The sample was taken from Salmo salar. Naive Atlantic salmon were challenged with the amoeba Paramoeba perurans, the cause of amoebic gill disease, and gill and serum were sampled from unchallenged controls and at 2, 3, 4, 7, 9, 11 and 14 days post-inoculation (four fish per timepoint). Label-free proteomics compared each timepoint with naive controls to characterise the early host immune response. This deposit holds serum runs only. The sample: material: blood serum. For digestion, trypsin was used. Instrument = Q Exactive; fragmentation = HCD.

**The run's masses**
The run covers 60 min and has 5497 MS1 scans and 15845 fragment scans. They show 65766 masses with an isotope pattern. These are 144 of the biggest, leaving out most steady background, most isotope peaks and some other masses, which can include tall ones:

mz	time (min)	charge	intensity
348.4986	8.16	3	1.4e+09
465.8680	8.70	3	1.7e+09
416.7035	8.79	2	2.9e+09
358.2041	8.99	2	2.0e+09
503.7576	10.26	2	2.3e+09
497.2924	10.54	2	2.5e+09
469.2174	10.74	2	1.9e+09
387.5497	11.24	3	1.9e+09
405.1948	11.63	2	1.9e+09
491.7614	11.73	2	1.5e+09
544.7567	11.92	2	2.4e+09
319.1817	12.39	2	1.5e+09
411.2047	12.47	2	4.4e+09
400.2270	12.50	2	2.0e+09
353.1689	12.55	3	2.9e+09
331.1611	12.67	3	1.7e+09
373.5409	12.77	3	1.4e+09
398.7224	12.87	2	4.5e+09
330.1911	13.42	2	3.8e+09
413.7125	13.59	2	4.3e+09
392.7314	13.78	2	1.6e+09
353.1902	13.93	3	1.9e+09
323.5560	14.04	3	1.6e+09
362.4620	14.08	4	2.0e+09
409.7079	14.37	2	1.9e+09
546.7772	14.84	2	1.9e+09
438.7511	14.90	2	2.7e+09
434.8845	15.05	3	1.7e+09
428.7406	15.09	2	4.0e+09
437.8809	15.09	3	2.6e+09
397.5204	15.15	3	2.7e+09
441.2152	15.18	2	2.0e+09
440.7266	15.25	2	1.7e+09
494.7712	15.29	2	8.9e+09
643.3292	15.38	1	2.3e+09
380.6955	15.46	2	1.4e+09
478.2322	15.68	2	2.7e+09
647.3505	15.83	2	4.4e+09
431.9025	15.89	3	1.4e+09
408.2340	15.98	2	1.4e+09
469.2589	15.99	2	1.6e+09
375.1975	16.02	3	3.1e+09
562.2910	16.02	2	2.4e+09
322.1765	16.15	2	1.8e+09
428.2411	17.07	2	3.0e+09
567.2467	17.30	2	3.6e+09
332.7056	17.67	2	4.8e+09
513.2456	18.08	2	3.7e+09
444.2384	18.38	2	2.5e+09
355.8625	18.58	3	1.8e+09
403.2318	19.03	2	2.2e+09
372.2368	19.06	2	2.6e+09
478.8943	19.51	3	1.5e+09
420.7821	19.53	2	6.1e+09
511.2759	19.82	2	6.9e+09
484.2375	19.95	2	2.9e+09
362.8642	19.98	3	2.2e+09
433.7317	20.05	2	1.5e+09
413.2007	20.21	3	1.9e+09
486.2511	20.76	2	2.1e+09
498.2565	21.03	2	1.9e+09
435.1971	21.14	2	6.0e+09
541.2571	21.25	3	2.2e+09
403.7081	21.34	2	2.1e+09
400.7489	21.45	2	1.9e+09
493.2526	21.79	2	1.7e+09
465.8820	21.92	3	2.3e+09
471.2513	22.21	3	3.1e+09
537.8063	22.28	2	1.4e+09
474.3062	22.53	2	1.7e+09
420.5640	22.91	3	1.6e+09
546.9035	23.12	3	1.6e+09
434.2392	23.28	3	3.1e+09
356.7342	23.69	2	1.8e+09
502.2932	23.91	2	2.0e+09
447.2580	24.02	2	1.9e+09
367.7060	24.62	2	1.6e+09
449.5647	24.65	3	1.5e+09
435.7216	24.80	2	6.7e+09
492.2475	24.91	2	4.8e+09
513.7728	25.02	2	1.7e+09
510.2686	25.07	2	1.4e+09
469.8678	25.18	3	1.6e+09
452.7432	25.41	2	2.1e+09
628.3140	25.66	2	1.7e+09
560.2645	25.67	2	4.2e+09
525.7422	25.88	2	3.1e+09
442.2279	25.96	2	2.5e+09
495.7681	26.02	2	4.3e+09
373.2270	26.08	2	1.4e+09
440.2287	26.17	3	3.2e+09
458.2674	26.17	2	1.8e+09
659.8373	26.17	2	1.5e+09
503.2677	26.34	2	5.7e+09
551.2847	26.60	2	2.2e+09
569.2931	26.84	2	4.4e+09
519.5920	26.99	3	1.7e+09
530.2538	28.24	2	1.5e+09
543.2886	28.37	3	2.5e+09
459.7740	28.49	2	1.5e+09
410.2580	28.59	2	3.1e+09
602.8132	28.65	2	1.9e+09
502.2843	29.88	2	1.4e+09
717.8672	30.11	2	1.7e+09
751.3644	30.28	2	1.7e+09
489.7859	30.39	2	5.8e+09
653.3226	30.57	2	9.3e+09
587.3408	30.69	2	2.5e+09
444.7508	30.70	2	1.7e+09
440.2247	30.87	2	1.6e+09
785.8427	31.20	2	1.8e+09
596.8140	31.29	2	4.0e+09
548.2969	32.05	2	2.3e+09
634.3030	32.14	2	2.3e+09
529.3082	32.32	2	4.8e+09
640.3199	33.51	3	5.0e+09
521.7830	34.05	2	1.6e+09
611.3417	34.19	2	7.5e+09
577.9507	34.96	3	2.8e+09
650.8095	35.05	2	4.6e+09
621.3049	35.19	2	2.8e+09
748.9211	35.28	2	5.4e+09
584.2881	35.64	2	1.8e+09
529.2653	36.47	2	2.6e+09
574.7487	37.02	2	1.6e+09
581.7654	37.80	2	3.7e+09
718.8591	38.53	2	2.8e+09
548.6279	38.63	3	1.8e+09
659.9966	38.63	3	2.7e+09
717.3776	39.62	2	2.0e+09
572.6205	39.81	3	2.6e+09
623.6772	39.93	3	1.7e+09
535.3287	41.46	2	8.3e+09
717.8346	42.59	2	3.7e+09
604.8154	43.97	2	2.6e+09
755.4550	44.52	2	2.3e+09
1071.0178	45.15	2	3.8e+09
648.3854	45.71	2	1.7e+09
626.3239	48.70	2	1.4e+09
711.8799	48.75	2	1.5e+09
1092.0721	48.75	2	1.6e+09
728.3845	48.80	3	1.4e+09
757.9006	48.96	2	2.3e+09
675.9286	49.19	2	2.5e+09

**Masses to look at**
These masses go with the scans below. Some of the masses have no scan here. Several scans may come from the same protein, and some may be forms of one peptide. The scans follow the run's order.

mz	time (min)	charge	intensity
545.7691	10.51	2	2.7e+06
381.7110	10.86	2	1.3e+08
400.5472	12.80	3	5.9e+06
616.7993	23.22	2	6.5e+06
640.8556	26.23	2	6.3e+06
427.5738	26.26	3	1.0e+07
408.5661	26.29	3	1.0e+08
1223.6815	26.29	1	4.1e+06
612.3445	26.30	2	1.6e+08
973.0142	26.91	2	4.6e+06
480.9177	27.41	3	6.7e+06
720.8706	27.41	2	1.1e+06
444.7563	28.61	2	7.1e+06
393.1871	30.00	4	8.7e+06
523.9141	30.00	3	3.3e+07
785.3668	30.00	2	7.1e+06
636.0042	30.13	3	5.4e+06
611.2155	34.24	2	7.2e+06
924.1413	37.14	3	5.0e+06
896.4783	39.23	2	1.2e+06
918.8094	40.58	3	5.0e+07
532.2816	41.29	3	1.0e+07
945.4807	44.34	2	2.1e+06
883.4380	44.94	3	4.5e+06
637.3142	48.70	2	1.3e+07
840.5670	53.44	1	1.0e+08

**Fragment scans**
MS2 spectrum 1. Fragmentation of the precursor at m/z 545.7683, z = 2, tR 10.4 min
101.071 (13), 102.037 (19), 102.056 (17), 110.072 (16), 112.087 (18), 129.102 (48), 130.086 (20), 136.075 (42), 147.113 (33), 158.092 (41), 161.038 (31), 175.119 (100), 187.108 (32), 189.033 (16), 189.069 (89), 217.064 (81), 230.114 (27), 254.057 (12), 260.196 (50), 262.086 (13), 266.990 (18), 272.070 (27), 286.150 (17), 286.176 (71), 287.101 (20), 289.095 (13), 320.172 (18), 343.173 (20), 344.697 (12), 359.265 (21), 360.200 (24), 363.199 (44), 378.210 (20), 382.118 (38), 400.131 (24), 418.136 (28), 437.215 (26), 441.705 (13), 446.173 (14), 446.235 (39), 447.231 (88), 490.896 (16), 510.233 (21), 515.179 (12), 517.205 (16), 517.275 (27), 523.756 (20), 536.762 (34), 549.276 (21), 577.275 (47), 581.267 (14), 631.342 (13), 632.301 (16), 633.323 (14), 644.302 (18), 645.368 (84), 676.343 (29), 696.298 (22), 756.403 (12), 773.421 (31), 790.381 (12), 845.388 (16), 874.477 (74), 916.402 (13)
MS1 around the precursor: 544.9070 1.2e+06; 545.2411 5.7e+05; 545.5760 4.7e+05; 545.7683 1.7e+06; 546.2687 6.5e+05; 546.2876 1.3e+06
First choice: M(ox)S(-h2o)TQVVSGGAR [90%]
Source protein: Alpha-2-HS-glycoprotein 2 (ahsg2, A0A1S3R078)
Annotation: imm. Q at 101.071, imm. R-NH3 at 112.087, y(1)-NH3 at 158.092, y(1) at 175.119, internal VS at 187.108, a(2) at 189.069, b(2) at 217.064, internal TQ at 230.114, y(3)-NH3 at 286.150, internal VVS at 286.176, y(4)-NH3 at 343.173, y(4) at 360.200, y(8)-H2O²⁺ at 378.210, b(4) at 446.173, y(5) at 447.231, prec-H2O²⁺ at 536.762, b(6) at 644.302, y(7) at 645.368, y(8)-NH3 at 756.403, y(8) at 773.421, b(9) at 845.388, y(9) at 874.477, b(10) at 916.402

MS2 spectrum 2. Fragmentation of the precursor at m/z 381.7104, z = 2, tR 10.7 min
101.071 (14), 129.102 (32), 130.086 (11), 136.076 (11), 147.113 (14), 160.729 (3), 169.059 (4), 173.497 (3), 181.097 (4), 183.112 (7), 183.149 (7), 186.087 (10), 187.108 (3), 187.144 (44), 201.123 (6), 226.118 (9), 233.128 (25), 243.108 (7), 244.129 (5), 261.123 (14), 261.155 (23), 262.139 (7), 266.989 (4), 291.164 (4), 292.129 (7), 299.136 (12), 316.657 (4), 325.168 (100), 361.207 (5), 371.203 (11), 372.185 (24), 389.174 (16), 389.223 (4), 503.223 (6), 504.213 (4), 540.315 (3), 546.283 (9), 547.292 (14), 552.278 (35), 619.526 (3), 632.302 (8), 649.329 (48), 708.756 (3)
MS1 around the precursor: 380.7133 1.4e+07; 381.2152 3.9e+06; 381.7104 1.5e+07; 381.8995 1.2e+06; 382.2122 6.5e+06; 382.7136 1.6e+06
First choice: unidentified

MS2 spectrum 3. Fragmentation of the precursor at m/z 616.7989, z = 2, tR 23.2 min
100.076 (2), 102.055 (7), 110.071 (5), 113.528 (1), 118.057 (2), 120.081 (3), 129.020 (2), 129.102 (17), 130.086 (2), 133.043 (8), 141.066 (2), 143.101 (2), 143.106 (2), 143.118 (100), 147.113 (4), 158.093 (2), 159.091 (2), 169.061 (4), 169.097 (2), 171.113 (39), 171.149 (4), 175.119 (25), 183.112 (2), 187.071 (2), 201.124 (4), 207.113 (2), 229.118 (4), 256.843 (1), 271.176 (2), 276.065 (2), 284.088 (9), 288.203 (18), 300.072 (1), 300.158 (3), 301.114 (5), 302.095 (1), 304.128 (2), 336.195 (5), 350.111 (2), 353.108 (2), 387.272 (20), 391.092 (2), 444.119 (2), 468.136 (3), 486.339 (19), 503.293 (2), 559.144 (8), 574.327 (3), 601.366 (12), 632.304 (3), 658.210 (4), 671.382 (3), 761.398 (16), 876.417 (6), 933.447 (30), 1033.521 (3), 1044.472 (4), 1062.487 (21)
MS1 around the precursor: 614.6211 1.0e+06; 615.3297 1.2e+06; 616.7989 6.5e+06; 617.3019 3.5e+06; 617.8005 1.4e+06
First choice: AVEGDC(cam)DVVLR [99%]
Source protein: Alpha-2-HS-glycoprotein 2 (ahsg2, A0A1S3R078)
Annotation: imm. E at 102.055, imm. C(cam) at 133.043, a(2) at 143.118, y(1)-NH3 at 158.093, internal EG-H2O at 169.061, b(2) at 171.113, y(1) at 175.119, internal EG at 187.071, internal VE-CO at 201.124, internal VE at 229.118, y(2)-NH3 at 271.176, internal DC(cam) at 276.065, y(2) at 288.203, b(3) at 300.158, y(3) at 387.272, internal DC(cam)D at 391.092, y(4) at 486.339, y(5) at 601.366, y(6) at 761.398, y(7) at 876.417, y(8) at 933.447, y(9)-H2O at 1044.472, y(9) at 1062.487

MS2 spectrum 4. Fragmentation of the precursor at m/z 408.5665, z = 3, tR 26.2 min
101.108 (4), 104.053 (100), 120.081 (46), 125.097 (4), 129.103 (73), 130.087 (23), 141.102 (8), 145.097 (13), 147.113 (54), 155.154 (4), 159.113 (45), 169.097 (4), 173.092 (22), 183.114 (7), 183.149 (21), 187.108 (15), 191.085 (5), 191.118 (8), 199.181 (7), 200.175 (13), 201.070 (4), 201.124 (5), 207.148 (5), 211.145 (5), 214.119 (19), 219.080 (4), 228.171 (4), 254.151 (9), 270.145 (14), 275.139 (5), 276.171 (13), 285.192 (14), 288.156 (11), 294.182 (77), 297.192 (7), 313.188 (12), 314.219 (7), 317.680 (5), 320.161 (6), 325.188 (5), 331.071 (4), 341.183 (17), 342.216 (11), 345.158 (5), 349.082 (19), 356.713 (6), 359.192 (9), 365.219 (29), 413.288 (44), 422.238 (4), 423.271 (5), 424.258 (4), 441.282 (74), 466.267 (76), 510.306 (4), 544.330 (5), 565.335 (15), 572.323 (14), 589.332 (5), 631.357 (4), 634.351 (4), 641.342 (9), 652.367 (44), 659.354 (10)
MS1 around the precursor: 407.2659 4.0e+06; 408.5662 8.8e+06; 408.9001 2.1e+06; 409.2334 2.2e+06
First choice: KVGGVMSVTAFK [99%]
Source protein: Alpha-2-HS-glycoprotein 2 (ahsg2, A0A1S3R078)
Annotation: a(1) at 101.108, imm. M at 104.053, imm. F at 120.081, y(1)-H2O at 129.103, y(1)-NH3 at 130.087, internal TA-CO at 145.097, y(1) at 147.113, internal SV-CO at 159.113, internal SV-H2O at 169.097, internal TA at 173.092, y(3)²⁺ at 183.114, internal SV at 187.108, internal MS-CO at 191.085, a(2) at 200.175, internal MS-H2O at 201.070, internal VT at 201.124, b(2)-NH3 at 211.145, internal VGG at 214.119, internal MS at 219.080, b(2) at 228.171, internal SVT-H2O at 270.145, y(2)-H2O at 276.171, b(3) at 285.192, internal SVT at 288.156, y(2) at 294.182, internal VGGV at 313.188, a(4) at 314.219, y(6)-H2O²⁺ at 317.680, internal TAF at 320.161, b(4)-NH3 at 325.188, b(4) at 342.216, internal GGVM at 345.158, internal SVTA at 359.192, y(3) at 365.219, a(5) at 413.288, b(5)-H2O at 423.271, b(5)-NH3 at 424.258, b(5) at 441.282, y(4) at 466.267, a(6) at 544.330, y(5) at 565.335, b(6) at 572.323, a(7) at 631.357, y(6)-H2O at 634.351, b(7)-H2O at 641.342, y(6) at 652.367, b(7) at 659.354

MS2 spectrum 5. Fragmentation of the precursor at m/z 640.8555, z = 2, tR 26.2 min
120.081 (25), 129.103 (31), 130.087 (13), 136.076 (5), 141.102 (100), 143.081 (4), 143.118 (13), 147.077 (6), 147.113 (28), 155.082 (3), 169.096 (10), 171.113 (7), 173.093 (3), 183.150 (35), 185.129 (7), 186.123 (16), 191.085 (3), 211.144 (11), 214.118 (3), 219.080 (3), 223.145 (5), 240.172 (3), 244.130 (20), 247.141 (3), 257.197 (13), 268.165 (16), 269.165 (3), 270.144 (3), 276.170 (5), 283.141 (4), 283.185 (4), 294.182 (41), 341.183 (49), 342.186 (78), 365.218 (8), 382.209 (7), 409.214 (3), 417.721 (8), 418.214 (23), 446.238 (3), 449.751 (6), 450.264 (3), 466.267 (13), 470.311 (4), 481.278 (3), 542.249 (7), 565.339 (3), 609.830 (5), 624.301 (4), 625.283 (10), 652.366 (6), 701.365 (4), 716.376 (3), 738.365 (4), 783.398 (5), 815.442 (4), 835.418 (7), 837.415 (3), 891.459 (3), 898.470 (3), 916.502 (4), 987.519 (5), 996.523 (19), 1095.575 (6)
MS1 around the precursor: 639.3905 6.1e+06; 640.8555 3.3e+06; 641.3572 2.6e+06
Against scan 4, this peptide measures about 57.02 Da heavier. Recurring here: that scan's y(1), y(2), y(3), y(4), y(5) and y(6). Shifted by that mass: that scan's b(7) to 716.376.
First choice: K(cam)VGGVMSVTAFK [65%]; or (cam)-KVGGVMSVTAFK [25%]
Source protein: Alpha-2-HS-glycoprotein 2 (ahsg2, A0A1S3R078)
Annotation for the leading candidate: imm. F at 120.081, y(1)-H2O at 129.103, y(1)-NH3 at 130.087, y(1) at 147.113, internal VGG at 214.118, a(2) at 257.197, b(2)-NH3 at 268.165, y(2)-H2O at 276.170, y(2) at 294.182, y(3) at 365.218, b(4)-NH3 at 382.209, b(9)-H2O²⁺ at 449.751, y(4) at 466.267, b(5)-NH3 at 481.278, y(5) at 565.339, y(6) at 652.366, b(7) at 716.376, y(7) at 783.398, b(8) at 815.442, b(9)-H2O at 898.470, b(9) at 916.502, b(10) at 987.519, y(10) at 996.523, y(11) at 1095.575

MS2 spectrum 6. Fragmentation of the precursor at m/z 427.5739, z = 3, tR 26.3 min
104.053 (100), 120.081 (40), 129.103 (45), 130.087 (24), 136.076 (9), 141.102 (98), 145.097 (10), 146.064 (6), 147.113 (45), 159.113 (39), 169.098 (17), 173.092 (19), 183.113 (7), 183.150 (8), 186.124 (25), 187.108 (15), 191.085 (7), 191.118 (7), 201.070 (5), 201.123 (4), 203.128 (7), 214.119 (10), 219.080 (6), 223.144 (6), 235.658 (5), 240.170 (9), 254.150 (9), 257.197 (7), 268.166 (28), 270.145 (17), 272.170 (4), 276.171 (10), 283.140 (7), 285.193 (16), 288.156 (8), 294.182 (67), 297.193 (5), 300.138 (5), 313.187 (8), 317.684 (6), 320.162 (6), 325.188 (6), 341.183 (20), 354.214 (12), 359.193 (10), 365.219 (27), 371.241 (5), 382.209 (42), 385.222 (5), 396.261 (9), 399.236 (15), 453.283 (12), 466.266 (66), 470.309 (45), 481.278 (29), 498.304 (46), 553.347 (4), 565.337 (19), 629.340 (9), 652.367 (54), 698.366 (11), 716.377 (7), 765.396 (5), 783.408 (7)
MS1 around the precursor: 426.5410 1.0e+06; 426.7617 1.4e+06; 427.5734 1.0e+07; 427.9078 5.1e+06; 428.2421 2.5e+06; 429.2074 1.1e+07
Relative to scan 4, the neutral mass is about 57.02 Da heavier. Recurring here: that scan's y(1), y(2), y(3), y(3)²⁺, y(4), y(5) and y(6). Shifted by that mass: that scan's b(2) to 285.193, b(4) to 399.236, b(5) to 498.304, b(6) to 629.340, b(7) to 716.377.
First choice: (cam)-KVGGVMSVTAFK [55%]; or K(cam)VGGVMSVTAFK [35%]
Source protein: Alpha-2-HS-glycoprotein 2 (ahsg2, A0A1S3R078)
Annotation for the leading candidate: imm. M at 104.053, imm. F at 120.081, y(1)-H2O at 129.103, y(1)-NH3 at 130.087, internal TA-CO at 145.097, y(1) at 147.113, internal SV-CO at 159.113, internal SV-H2O at 169.098, internal TA at 173.092, y(3)²⁺ at 183.113, b(1) at 186.124, internal SV at 187.108, internal MS-CO at 191.085, b(4)-H2O²⁺ at 191.118, internal MS-H2O at 201.070, internal VT at 201.123, internal VGG at 214.119, internal MS at 219.080, a(2) at 257.197, b(2)-NH3 at 268.166, internal SVT-H2O at 270.145, y(2)-H2O at 276.171, b(2) at 285.193, internal SVT at 288.156, y(2) at 294.182, internal VGGV at 313.187, y(6)-H2O²⁺ at 317.684, internal TAF at 320.162, b(3)-NH3 at 325.188, internal SVTA at 359.193, y(3) at 365.219, a(4) at 371.241, b(4)-NH3 at 382.209, b(4) at 399.236, y(4) at 466.266, a(5) at 470.309, b(5)-NH3 at 481.278, b(5) at 498.304, y(5) at 565.337, b(6) at 629.340, y(6) at 652.367, b(7)-H2O at 698.366, b(7) at 716.377, y(7)-H2O at 765.396, y(7) at 783.408

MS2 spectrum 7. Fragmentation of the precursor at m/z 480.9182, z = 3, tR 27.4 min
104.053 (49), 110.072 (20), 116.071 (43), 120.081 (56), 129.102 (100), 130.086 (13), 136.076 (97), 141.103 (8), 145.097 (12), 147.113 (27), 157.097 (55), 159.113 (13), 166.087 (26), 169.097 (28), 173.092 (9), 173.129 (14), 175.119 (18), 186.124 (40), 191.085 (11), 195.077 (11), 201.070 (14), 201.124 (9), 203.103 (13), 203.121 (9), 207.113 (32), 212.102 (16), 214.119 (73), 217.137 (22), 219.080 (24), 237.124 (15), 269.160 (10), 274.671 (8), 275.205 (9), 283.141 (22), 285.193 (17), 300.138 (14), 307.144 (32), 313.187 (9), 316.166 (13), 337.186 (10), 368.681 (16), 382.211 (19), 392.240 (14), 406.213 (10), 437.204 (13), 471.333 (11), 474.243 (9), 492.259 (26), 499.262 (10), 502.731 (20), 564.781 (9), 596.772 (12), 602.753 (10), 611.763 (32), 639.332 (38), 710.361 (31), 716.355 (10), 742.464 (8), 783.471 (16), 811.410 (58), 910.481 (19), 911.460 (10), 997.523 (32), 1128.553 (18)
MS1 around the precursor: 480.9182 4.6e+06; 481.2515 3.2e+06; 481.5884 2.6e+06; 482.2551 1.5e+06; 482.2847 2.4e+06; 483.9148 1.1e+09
First choice: VGGVMSVTAFK(cam)C(cam)K [90%]
Source protein: Alpha-2-HS-glycoprotein 2 (ahsg2, A0A1S3R078)
Annotation: imm. M at 104.053, imm. F at 120.081, a(2) at 129.102, y(1)-NH3 at 130.086, internal TA-CO at 145.097, y(1) at 147.113, b(2) at 157.097, internal TA at 173.092, internal VT-CO at 173.129, a(3) at 186.124, internal MS-CO at 191.085, internal MS-H2O at 201.070, internal VT at 201.124, b(3) at 214.119, internal MS at 219.080, a(4) at 285.193, y(2) at 307.144, b(4) at 313.187, y(6)²⁺ at 406.213, y(3) at 492.259, y(8)²⁺ at 499.262, y(9)²⁺ at 564.781, y(4) at 639.332, y(5) at 710.361, y(6) at 811.410, y(7) at 910.481, y(8) at 997.523, y(9) at 1128.553

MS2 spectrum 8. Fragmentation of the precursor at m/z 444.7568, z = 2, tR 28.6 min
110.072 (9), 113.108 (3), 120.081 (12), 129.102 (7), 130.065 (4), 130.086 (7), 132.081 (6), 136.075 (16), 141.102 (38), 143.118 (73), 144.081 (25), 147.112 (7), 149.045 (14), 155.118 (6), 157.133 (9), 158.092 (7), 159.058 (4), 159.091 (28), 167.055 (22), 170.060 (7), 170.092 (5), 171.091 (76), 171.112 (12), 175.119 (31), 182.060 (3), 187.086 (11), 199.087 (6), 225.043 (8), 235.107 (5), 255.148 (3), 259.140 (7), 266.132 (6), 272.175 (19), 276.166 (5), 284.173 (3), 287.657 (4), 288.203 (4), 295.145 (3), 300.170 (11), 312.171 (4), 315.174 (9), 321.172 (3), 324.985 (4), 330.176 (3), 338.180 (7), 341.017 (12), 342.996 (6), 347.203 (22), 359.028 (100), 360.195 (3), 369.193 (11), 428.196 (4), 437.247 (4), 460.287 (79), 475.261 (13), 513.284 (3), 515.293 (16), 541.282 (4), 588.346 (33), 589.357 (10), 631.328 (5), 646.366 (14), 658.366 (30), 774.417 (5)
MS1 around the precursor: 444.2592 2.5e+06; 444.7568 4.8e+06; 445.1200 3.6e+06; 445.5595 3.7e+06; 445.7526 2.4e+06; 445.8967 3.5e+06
First choice: LWITQAR picked at isotope +1 [45%]; or LWLDKGR picked at isotope +1 [20%]
Source protein: Lysosomal Pro-X carboxypeptidase isoform X1 (prcp, A0ABM3DMQ5), if the peptide is right
Annotation for the leading candidate: y(1)-NH3 at 158.092, imm. W at 159.091, y(1) at 175.119, a(2) at 272.175, b(2) at 300.170, y(4) at 475.261, y(5) at 588.346

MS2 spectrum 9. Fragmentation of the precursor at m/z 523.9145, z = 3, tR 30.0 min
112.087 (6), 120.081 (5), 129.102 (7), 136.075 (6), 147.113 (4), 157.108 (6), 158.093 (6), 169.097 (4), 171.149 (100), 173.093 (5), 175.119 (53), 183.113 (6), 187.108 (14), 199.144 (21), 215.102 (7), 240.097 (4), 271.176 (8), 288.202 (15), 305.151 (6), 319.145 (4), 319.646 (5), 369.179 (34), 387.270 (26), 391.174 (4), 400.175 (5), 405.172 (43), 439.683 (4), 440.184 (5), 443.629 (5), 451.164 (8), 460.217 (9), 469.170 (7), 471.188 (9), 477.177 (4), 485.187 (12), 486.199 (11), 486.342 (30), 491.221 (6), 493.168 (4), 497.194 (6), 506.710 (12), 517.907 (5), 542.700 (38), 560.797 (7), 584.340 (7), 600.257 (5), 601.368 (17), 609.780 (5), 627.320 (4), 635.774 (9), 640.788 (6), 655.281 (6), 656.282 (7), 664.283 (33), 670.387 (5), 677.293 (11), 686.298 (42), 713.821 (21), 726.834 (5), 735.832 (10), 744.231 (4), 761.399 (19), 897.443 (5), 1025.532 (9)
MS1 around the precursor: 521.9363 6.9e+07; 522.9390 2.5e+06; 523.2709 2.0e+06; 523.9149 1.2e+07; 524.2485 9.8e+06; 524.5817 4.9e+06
Compared with scan 3, this peptide measures about 337.14 Da heavier. The peaks in common include scan 3's y(1), y(2), y(3), y(4), y(5) and y(6).
First choice: VVTAVEGDC(cam)DVVLR and a calcium ion in place of two protons (+37.947 Da), position not fixed by the fragments [90%]
Source protein: Alpha-2-HS-glycoprotein 2 (ahsg2, A0A1S3R078)
Annotation: imm. R-NH3 at 112.087, y(1)-H2O at 157.108, y(1)-NH3 at 158.093, a(2) at 171.149, internal TA at 173.093, y(1) at 175.119, internal DV-CO at 187.108, b(2) at 199.144, internal DV at 215.102, y(2)-NH3 at 271.176, y(2) at 288.202, y(3) at 387.270, y(8)²⁺ at 486.199, y(4) at 486.342, prec-H2O³⁺ at 517.907, y(5)-NH3 at 584.340, y(10)²⁺ at 600.257, y(5) at 601.368, y(11)²⁺ at 635.774, y(12)-H2O²⁺ at 677.293, y(12)²⁺ at 686.298, y(13)-H2O²⁺ at 726.834, y(13)²⁺ at 735.832, y(6) at 761.399

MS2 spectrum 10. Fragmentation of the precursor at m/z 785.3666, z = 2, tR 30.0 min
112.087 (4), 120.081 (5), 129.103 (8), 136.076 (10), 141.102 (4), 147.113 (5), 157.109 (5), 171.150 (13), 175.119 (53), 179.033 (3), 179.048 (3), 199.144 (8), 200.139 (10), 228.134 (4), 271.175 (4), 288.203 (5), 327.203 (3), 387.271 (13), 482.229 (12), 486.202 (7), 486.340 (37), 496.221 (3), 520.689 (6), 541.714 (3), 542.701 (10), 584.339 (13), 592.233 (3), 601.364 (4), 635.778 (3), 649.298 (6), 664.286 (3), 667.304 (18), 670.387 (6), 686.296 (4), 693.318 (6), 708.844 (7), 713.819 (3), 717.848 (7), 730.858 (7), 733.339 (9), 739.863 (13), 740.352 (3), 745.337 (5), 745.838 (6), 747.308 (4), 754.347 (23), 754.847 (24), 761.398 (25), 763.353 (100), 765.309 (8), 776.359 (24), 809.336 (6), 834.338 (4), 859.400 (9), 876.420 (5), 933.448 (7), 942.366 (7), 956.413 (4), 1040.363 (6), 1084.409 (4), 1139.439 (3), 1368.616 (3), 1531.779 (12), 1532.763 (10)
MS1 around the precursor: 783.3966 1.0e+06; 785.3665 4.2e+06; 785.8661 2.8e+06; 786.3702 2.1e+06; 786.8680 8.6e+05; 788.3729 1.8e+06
The same neutral mass as scan 9, at another charge and at about the same time. A modification may sit on another residue here, which would move the fragments between the two sites. Recurring here: scan 9's y(1), y(2), y(3), y(4), y(5), y(6), y(11)²⁺ and y(12)²⁺.
First choice: VVTAVEGDC(cam)DVVLR plus a calcium ion in place of two protons (+37.947 Da), site not determined [90%]
Source protein: Alpha-2-HS-glycoprotein 2 (ahsg2, A0A1S3R078)
Annotation: imm. R-NH3 at 112.087, y(1)-H2O at 157.109, a(2) at 171.150, y(1) at 175.119, b(2) at 199.144, y(2)-NH3 at 271.175, y(2) at 288.203, y(3) at 387.271, y(4) at 486.340, y(9)-H2O²⁺ at 541.714, y(5)-NH3 at 584.339, y(5) at 601.364, y(11)²⁺ at 635.778, y(12)²⁺ at 686.296, y(6) at 761.398, prec-H2O²⁺ at 776.359, b(8) at 809.336, y(7)-NH3 at 859.400, y(7) at 876.420, y(8) at 933.448

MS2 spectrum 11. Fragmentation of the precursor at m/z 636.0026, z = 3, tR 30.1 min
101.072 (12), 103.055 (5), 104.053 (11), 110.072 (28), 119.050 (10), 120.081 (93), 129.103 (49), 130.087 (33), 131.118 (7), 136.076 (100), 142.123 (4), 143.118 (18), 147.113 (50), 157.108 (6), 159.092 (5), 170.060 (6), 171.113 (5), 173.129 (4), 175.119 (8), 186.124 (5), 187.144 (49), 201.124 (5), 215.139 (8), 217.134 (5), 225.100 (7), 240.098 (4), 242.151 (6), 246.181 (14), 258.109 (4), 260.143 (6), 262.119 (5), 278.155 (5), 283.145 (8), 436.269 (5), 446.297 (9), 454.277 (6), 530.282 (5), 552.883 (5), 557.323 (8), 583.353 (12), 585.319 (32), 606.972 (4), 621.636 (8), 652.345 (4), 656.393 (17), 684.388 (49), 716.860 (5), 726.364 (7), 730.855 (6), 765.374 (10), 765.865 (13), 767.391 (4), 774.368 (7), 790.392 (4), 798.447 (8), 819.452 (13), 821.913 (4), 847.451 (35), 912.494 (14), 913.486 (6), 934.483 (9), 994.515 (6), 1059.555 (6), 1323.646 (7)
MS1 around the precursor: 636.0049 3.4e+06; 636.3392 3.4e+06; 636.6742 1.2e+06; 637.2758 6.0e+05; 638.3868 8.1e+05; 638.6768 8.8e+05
First choice: RPLSMVYFNSQHSIVK [99%]
Source protein: Inhibin beta B chain (LOC106566127, A0A1S3LER5)
Annotation: imm. Q at 101.072, imm. M at 104.053, imm. H at 110.072, imm. F at 120.081, y(1)-H2O at 129.103, y(1)-NH3 at 130.087, imm. Y at 136.076, y(1) at 147.113, internal LS-CO at 173.129, b(3)-H2O²⁺ at 175.119, internal LS at 201.124, y(4)-NH3²⁺ at 215.139, internal HS at 225.100, y(2) at 246.181, internal FN at 262.119, b(4)-H2O at 436.269, y(4) at 446.297, b(4) at 454.277, y(9)²⁺ at 530.282, a(5) at 557.323, y(5) at 583.353, b(5) at 585.319, y(11)-H2O²⁺ at 652.345, a(6) at 656.393, b(6) at 684.388, b(12)²⁺ at 730.855, b(13)-H2O²⁺ at 765.374, b(13)-NH3²⁺ at 765.865, b(13)²⁺ at 774.368, y(7) at 798.447, a(7) at 819.452, b(14)-H2O²⁺ at 821.913, b(7) at 847.451, y(8) at 912.494, b(8) at 994.515, y(9) at 1059.555, b(11) at 1323.646

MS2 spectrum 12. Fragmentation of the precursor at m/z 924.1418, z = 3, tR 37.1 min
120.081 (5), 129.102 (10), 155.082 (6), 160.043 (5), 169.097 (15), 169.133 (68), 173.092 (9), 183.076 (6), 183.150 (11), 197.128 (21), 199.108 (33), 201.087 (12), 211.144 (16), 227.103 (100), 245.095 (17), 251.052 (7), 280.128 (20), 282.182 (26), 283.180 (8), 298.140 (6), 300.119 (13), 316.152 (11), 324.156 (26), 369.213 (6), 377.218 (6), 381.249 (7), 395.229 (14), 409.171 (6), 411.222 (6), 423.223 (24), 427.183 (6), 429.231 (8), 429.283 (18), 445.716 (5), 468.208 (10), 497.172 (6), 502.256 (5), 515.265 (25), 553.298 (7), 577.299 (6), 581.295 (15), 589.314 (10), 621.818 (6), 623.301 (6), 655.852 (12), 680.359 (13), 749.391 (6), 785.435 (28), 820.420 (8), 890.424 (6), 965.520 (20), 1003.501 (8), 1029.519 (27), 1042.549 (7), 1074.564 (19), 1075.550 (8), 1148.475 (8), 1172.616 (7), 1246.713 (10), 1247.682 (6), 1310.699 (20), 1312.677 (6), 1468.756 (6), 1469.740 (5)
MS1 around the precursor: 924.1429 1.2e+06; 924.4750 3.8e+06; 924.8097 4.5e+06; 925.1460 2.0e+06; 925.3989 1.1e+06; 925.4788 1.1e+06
First choice: EAPEPVPDSPAIVSAPLAPM(ox)PVC(cam)PGKK [90%]
Source protein: Alpha-2-HS-glycoprotein 2 (ahsg2, A0A1S3R078)
Annotation: y(1)-H2O at 129.102, a(2) at 173.092, b(2)-H2O at 183.076, b(2) at 201.087, b(3)-H2O at 280.128, internal PAI at 282.182, b(3) at 298.140, internal PDS at 300.119, internal PEP at 324.156, internal SPAI at 369.213, internal PAIV at 381.249, b(4)-H2O at 409.171, internal PEPV at 423.223, b(4) at 427.183, y(4) at 429.283, internal PDSPA at 468.208, y(9)²⁺ at 515.265, internal PDSPAI at 581.295, y(5) at 589.314, b(6) at 623.301, y(12)²⁺ at 655.852, y(7) at 785.435, y(9)-CH4SO at 965.520, y(9) at 1029.519, y(21)²⁺ at 1074.564, y(23)²⁺ at 1172.616, y(12) at 1310.699, y(14) at 1468.756

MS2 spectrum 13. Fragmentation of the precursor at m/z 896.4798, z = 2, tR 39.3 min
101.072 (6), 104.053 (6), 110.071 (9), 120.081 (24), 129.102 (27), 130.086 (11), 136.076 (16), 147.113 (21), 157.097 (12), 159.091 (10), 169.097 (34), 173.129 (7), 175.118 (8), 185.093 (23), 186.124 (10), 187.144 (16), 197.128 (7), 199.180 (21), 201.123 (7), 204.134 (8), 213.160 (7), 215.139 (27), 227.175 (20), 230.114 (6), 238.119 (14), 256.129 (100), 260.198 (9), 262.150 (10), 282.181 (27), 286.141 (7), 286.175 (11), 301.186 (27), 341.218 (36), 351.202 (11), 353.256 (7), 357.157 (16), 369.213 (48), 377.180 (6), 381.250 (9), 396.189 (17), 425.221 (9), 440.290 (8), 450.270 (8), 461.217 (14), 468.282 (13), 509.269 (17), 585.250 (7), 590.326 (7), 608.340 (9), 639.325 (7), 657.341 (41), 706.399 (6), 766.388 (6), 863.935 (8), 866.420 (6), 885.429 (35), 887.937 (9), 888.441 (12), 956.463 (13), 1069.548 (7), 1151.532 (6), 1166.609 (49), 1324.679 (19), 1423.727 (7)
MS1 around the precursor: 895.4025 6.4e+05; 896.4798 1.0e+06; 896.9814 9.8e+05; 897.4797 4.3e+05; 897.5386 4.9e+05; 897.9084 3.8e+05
First choice: SPAIVSAPLAPMPVC(cam)PGK [99%]
Source protein: Alpha-2-HS-glycoprotein 2 (ahsg2, A0A1S3R078)
Annotation: imm. M at 104.053, y(1)-H2O at 129.102, y(1)-NH3 at 130.086, y(1) at 147.113, a(2) at 157.097, internal PA at 169.097, b(2) at 185.093, y(2)-H2O at 186.124, internal PV at 197.128, y(2) at 204.134, internal IV at 213.160, b(3)-H2O at 238.119, b(3) at 256.129, internal PAI at 282.181, y(3) at 301.186, a(4) at 341.218, b(4)-H2O at 351.202, internal PVC(cam) at 357.157, b(4) at 369.213, internal PAIV at 381.250, internal PMPV at 425.221, a(5) at 440.290, b(5)-H2O at 450.270, y(4) at 461.217, b(5) at 468.282, internal PMPVC(cam) at 585.250, b(7)-H2O at 608.340, y(6) at 657.341, y(8) at 885.429, y(9) at 956.463, y(10) at 1069.548, y(11) at 1166.609, y(13) at 1324.679, y(14) at 1423.727

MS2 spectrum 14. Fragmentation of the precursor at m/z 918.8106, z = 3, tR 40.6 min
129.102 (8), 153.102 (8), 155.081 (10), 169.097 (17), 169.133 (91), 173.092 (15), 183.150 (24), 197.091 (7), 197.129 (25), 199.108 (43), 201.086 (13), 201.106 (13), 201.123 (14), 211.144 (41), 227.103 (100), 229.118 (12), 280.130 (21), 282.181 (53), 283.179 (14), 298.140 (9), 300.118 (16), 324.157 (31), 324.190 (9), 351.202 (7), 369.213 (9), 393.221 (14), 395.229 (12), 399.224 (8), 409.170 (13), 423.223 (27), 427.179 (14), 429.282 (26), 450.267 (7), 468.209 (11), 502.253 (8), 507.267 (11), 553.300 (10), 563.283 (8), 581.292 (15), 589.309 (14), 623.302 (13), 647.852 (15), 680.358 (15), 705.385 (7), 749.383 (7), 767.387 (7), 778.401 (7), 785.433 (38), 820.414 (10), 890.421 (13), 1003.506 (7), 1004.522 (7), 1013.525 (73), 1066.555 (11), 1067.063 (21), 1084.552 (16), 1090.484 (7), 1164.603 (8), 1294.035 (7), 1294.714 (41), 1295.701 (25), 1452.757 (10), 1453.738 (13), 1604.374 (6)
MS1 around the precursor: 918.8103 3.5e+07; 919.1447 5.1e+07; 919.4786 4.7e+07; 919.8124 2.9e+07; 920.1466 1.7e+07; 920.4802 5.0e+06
Relative to scan 12, this peptide measures about 15.99 Da lighter. The peaks in common include scan 12's b(2), b(3), b(4), b(6), y(4), y(5) and y(7). Moved by the same mass, divided by the ion's charge: that scan's y(9) to 1013.525, y(9)²⁺ to 507.267, y(12) to 1294.714, y(12)²⁺ to 647.852, y(14) to 1452.757.
First choice: EAPEPVPDSPAIVSAPLAPMPVC(cam)PGKK [90%]
Source protein: Alpha-2-HS-glycoprotein 2 (ahsg2, A0A1S3R078)
Annotation: y(1)-H2O at 129.102, a(2) at 173.092, b(2) at 201.086, b(3)-H2O at 280.130, internal PAI at 282.181, b(3) at 298.140, internal PDS at 300.118, internal PEP at 324.157, internal SPAI at 369.213, y(7)²⁺ at 393.221, b(4)-H2O at 409.170, internal PEPV at 423.223, b(4) at 427.179, y(4) at 429.282, internal PDSPA at 468.209, y(9)²⁺ at 507.267, internal PDSPAI at 581.292, y(5) at 589.309, b(6) at 623.302, y(12)²⁺ at 647.852, y(7) at 785.433, y(9) at 1013.525, y(21)²⁺ at 1066.555, y(21)²⁺ M+1 at 1067.063, y(10) at 1084.552, b(11) at 1090.484, y(23)²⁺ at 1164.603, y(12) at 1294.714, y(14) at 1452.757

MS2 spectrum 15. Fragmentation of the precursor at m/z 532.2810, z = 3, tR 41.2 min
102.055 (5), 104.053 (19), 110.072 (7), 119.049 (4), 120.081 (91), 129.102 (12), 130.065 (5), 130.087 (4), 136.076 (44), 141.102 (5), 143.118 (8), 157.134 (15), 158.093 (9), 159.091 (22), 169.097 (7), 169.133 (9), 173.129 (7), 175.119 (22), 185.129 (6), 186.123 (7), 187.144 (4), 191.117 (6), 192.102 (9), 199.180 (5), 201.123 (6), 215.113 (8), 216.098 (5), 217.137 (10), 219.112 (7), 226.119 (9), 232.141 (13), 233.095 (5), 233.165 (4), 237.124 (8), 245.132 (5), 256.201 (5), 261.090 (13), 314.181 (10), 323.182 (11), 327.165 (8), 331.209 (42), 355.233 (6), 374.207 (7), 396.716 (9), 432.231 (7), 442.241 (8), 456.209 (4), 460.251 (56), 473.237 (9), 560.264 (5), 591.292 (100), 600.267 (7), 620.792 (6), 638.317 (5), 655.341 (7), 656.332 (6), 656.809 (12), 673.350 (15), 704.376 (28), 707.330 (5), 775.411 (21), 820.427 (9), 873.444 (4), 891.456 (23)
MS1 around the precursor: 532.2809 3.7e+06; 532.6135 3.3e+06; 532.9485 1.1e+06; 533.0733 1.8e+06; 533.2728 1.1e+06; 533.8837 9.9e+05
First choice: TGK(cam)ESLFAIMEVGR [40%]; or (cam)-TGKESLFAIMEVGR [30%]
Source protein: Alpha-2-HS-glycoprotein 2 (ahsg2, A0A1S3R078), if the peptide is right
Annotation for the leading candidate: imm. E at 102.055, imm. M at 104.053, imm. F at 120.081, internal AI-CO at 157.134, y(1)-NH3 at 158.093, internal SL-CO at 173.129, y(1) at 175.119, internal AI at 185.129, internal FA-CO at 191.117, internal SL at 201.123, y(2)-NH3 at 215.113, internal IM-CO at 217.137, internal FA at 219.112, y(2) at 232.141, internal ME-CO at 233.095, b(4)²⁺ at 237.124, internal IM at 245.132, internal ME at 261.090, y(3)-NH3 at 314.181, b(3)-NH3 at 327.165, y(3) at 331.209, y(4)-H2O at 442.241, b(4)-NH3 at 456.209, y(4) at 460.251, b(4) at 473.237, b(5) at 560.264, y(5) at 591.292, b(6)-H2O at 655.341, b(6) at 673.350, y(6) at 704.376, y(7) at 775.411, b(7) at 820.427, b(8)-H2O at 873.444, b(8) at 891.456

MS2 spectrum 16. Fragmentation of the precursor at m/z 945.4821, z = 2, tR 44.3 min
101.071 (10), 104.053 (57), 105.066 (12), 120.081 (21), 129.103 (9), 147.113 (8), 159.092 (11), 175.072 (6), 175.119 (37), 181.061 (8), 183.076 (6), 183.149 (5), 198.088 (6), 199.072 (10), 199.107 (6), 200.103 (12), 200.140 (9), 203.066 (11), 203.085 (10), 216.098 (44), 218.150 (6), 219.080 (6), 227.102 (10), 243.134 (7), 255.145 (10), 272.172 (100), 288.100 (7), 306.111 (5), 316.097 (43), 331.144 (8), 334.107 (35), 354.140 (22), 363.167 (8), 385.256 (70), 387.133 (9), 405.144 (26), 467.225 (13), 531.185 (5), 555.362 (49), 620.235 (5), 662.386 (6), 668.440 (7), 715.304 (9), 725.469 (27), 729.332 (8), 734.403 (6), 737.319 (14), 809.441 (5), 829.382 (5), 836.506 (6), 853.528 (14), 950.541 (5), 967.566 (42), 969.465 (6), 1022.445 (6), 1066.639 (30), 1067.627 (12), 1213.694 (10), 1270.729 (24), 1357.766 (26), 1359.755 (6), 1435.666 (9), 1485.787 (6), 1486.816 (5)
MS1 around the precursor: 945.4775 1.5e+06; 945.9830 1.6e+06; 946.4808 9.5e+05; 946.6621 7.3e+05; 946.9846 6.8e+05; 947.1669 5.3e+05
First choice: DSMAQSGFVNQGIGILPR [99%]
Source protein: Serpin peptidase inhibitor, clade A (Alpha-1 antiproteinase, antitrypsin), member 10a (serpina10a, A0A1S3MC75)
Annotation: imm. Q at 101.071, imm. M at 104.053, imm. F at 120.081, a(2) at 175.072, y(1) at 175.119, internal QS-H2O at 198.088, internal AQ at 200.103, b(2) at 203.066, internal MA at 203.085, internal QS at 216.098, internal SM at 219.080, y(2)-NH3 at 255.145, y(2) at 272.172, a(3) at 306.111, b(3)-H2O at 316.097, internal MAQ at 331.144, b(3) at 334.107, y(3) at 385.256, b(4)-H2O at 387.133, b(4) at 405.144, y(5) at 555.362, b(6) at 620.235, y(6) at 668.440, y(7) at 725.469, y(14)-H2O²⁺ at 734.403, y(8)-NH3 at 836.506, y(8) at 853.528, y(9)-NH3 at 950.541, y(9) at 967.566, y(10) at 1066.639, y(12) at 1270.729, y(13) at 1357.766

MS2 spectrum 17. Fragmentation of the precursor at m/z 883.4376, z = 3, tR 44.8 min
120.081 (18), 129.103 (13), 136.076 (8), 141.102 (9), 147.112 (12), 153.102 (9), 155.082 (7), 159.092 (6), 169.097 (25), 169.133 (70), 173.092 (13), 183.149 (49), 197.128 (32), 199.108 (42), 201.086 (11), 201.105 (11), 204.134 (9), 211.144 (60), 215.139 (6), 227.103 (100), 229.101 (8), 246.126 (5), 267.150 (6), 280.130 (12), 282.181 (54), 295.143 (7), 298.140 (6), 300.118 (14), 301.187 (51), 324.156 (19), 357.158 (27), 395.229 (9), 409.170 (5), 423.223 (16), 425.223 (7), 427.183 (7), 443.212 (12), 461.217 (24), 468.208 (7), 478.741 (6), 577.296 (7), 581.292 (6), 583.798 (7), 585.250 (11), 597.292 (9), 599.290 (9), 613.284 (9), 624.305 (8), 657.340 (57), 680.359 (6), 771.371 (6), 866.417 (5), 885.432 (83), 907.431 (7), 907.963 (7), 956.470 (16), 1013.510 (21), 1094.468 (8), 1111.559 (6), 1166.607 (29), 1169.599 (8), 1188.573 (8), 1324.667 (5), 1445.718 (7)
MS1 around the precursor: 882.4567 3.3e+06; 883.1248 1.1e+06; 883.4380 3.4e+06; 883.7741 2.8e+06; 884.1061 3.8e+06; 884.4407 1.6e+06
Against scan 14, the neutral mass is about 106.12 Da lighter. Recurring here: scan 14's b(2), b(3) and b(4). Shifted by that mass, divided by the ion's charge: scan 14's y(21)²⁺ to 1013.510 (y(20)²⁺ here), y(23)²⁺ to 1111.559 (y(22)²⁺ here).
First choice: EAPEPVPDSPAIVSAPLAPMPVC(cam)PGK with a sodium ion in place of a proton (+21.982 Da); the site is not settled [90%]
Source protein: Alpha-2-HS-glycoprotein 2 (ahsg2, A0A1S3R078)
Annotation: y(1)-H2O at 129.103, y(1) at 147.112, a(2) at 173.092, b(2) at 201.086, y(2) at 204.134, b(3)-H2O at 280.130, internal PAI at 282.181, b(3) at 298.140, y(3) at 301.187, internal PEP at 324.156, internal PVC(cam) at 357.158, b(4)-H2O at 409.170, internal PEPV at 423.223, internal PMPV at 425.223, b(4) at 427.183, y(4) at 461.217, y(9)²⁺ at 478.741, internal PMPVC(cam) at 585.250, y(6) at 657.340, y(8) at 885.432, y(9) at 956.470, y(20)²⁺ at 1013.510, b(11)-H2O at 1094.468, y(22)²⁺ at 1111.559, y(11) at 1166.607, y(13) at 1324.667

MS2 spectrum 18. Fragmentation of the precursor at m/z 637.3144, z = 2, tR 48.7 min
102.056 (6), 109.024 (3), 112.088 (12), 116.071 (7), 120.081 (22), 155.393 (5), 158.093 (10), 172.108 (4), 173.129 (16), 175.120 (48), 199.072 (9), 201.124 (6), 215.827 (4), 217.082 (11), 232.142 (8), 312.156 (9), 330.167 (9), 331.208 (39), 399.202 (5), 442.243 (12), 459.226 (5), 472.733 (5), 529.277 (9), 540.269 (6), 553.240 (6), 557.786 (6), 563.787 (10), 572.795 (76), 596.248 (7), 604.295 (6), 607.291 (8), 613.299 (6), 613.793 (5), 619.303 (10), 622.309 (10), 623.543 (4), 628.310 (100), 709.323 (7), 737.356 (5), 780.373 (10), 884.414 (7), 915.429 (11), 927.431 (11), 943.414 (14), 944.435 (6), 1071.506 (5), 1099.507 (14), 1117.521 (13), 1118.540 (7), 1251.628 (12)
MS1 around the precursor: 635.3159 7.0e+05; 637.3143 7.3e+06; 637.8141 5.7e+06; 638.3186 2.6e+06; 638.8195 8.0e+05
First choice: ESLFAIMEVGR with a sodium ion in place of a proton (+21.982 Da) (unlocalised) [90%]
Source protein: Alpha-2-HS-glycoprotein 2 (ahsg2, A0A1S3R078)
Annotation: a(1) at 102.056, imm. R-NH3 at 112.088, imm. F at 120.081, y(1)-NH3 at 158.093, internal SL-CO at 173.129, y(1) at 175.120, b(2)-H2O at 199.072, internal SL at 201.124, b(2) at 217.082, y(2) at 232.142, b(3)-H2O at 312.156, b(3) at 330.167, y(3) at 331.208, y(7)²⁺ at 399.202, b(4)-H2O at 459.226, y(8)²⁺ at 472.733, y(9)²⁺ at 529.277, y(10)-H2O²⁺ at 563.787, y(10)²⁺ at 572.795, y(5)-NH3 at 596.248, prec-H2O²⁺ at 628.310, y(6)-NH3 at 709.323, y(7)-NH3 at 780.373, a(8) at 915.429, y(8)-NH3 at 927.431, b(8) at 943.414, b(10) at 1099.507

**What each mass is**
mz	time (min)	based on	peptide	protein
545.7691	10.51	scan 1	M(ox)S(-h2o)TQVVSGGAR	ahsg2
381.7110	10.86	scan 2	unknown	-
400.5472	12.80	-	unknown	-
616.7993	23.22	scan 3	AVEGDC(cam)DVVLR	ahsg2
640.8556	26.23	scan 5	K(cam)VGGVMSVTAFK (site uncertain)	ahsg2
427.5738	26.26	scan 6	(cam)-KVGGVMSVTAFK (site uncertain)	ahsg2
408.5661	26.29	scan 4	KVGGVMSVTAFK	ahsg2
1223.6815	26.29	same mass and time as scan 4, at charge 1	KVGGVMSVTAFK	ahsg2
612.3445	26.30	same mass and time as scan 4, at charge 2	KVGGVMSVTAFK	ahsg2
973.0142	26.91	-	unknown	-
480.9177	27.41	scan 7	VGGVMSVTAFK(cam)C(cam)K	ahsg2
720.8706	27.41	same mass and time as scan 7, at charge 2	VGGVMSVTAFK(cam)C(cam)K	ahsg2
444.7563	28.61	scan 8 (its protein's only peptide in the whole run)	LWITQAR picked at isotope +1 (only a guess)	prcp, if the peptide is right (rests on one peptide)
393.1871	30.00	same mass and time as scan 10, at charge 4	VVTAVEGDC(cam)DVVLR, carrying a calcium ion in place of two protons (+37.947 Da) at an undetermined site	ahsg2
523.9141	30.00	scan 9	VVTAVEGDC(cam)DVVLR plus a calcium ion in place of two protons (+37.947 Da), site not determined	ahsg2
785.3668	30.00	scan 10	VVTAVEGDC(cam)DVVLR with a calcium ion in place of two protons (+37.947 Da); the site is not settled	ahsg2
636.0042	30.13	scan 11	RPLSMVYFNSQHSIVK	Inhibin beta B chain (A0A1S3LER5)
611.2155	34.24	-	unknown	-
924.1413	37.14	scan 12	EAPEPVPDSPAIVSAPLAPM(ox)PVC(cam)PGKK	ahsg2
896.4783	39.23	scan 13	SPAIVSAPLAPMPVC(cam)PGK	ahsg2
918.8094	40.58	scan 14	EAPEPVPDSPAIVSAPLAPMPVC(cam)PGKK	ahsg2
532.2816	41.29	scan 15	TGK(cam)ESLFAIMEVGR (only a guess)	ahsg2, if the peptide is right
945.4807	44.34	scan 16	DSMAQSGFVNQGIGILPR	serpina10a
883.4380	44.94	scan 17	EAPEPVPDSPAIVSAPLAPMPVC(cam)PGK + a sodium ion in place of a proton (+21.982 Da) (site open)	ahsg2
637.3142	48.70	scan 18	ESLFAIMEVGR, carrying a sodium ion in place of a proton (+21.982 Da) at an undetermined site	ahsg2
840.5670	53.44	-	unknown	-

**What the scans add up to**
- Scans 1, 3, 4, 5, 6, 7, 9, 10, 12, 13, 14, 17 and 18: 9 peptides of Alpha-2-HS-glycoprotein 2 (ahsg2, A0A1S3R078). These scans cover residues 105-132, 173-194 and 349-375 of its 378 residues. Scan 15 may belong here too.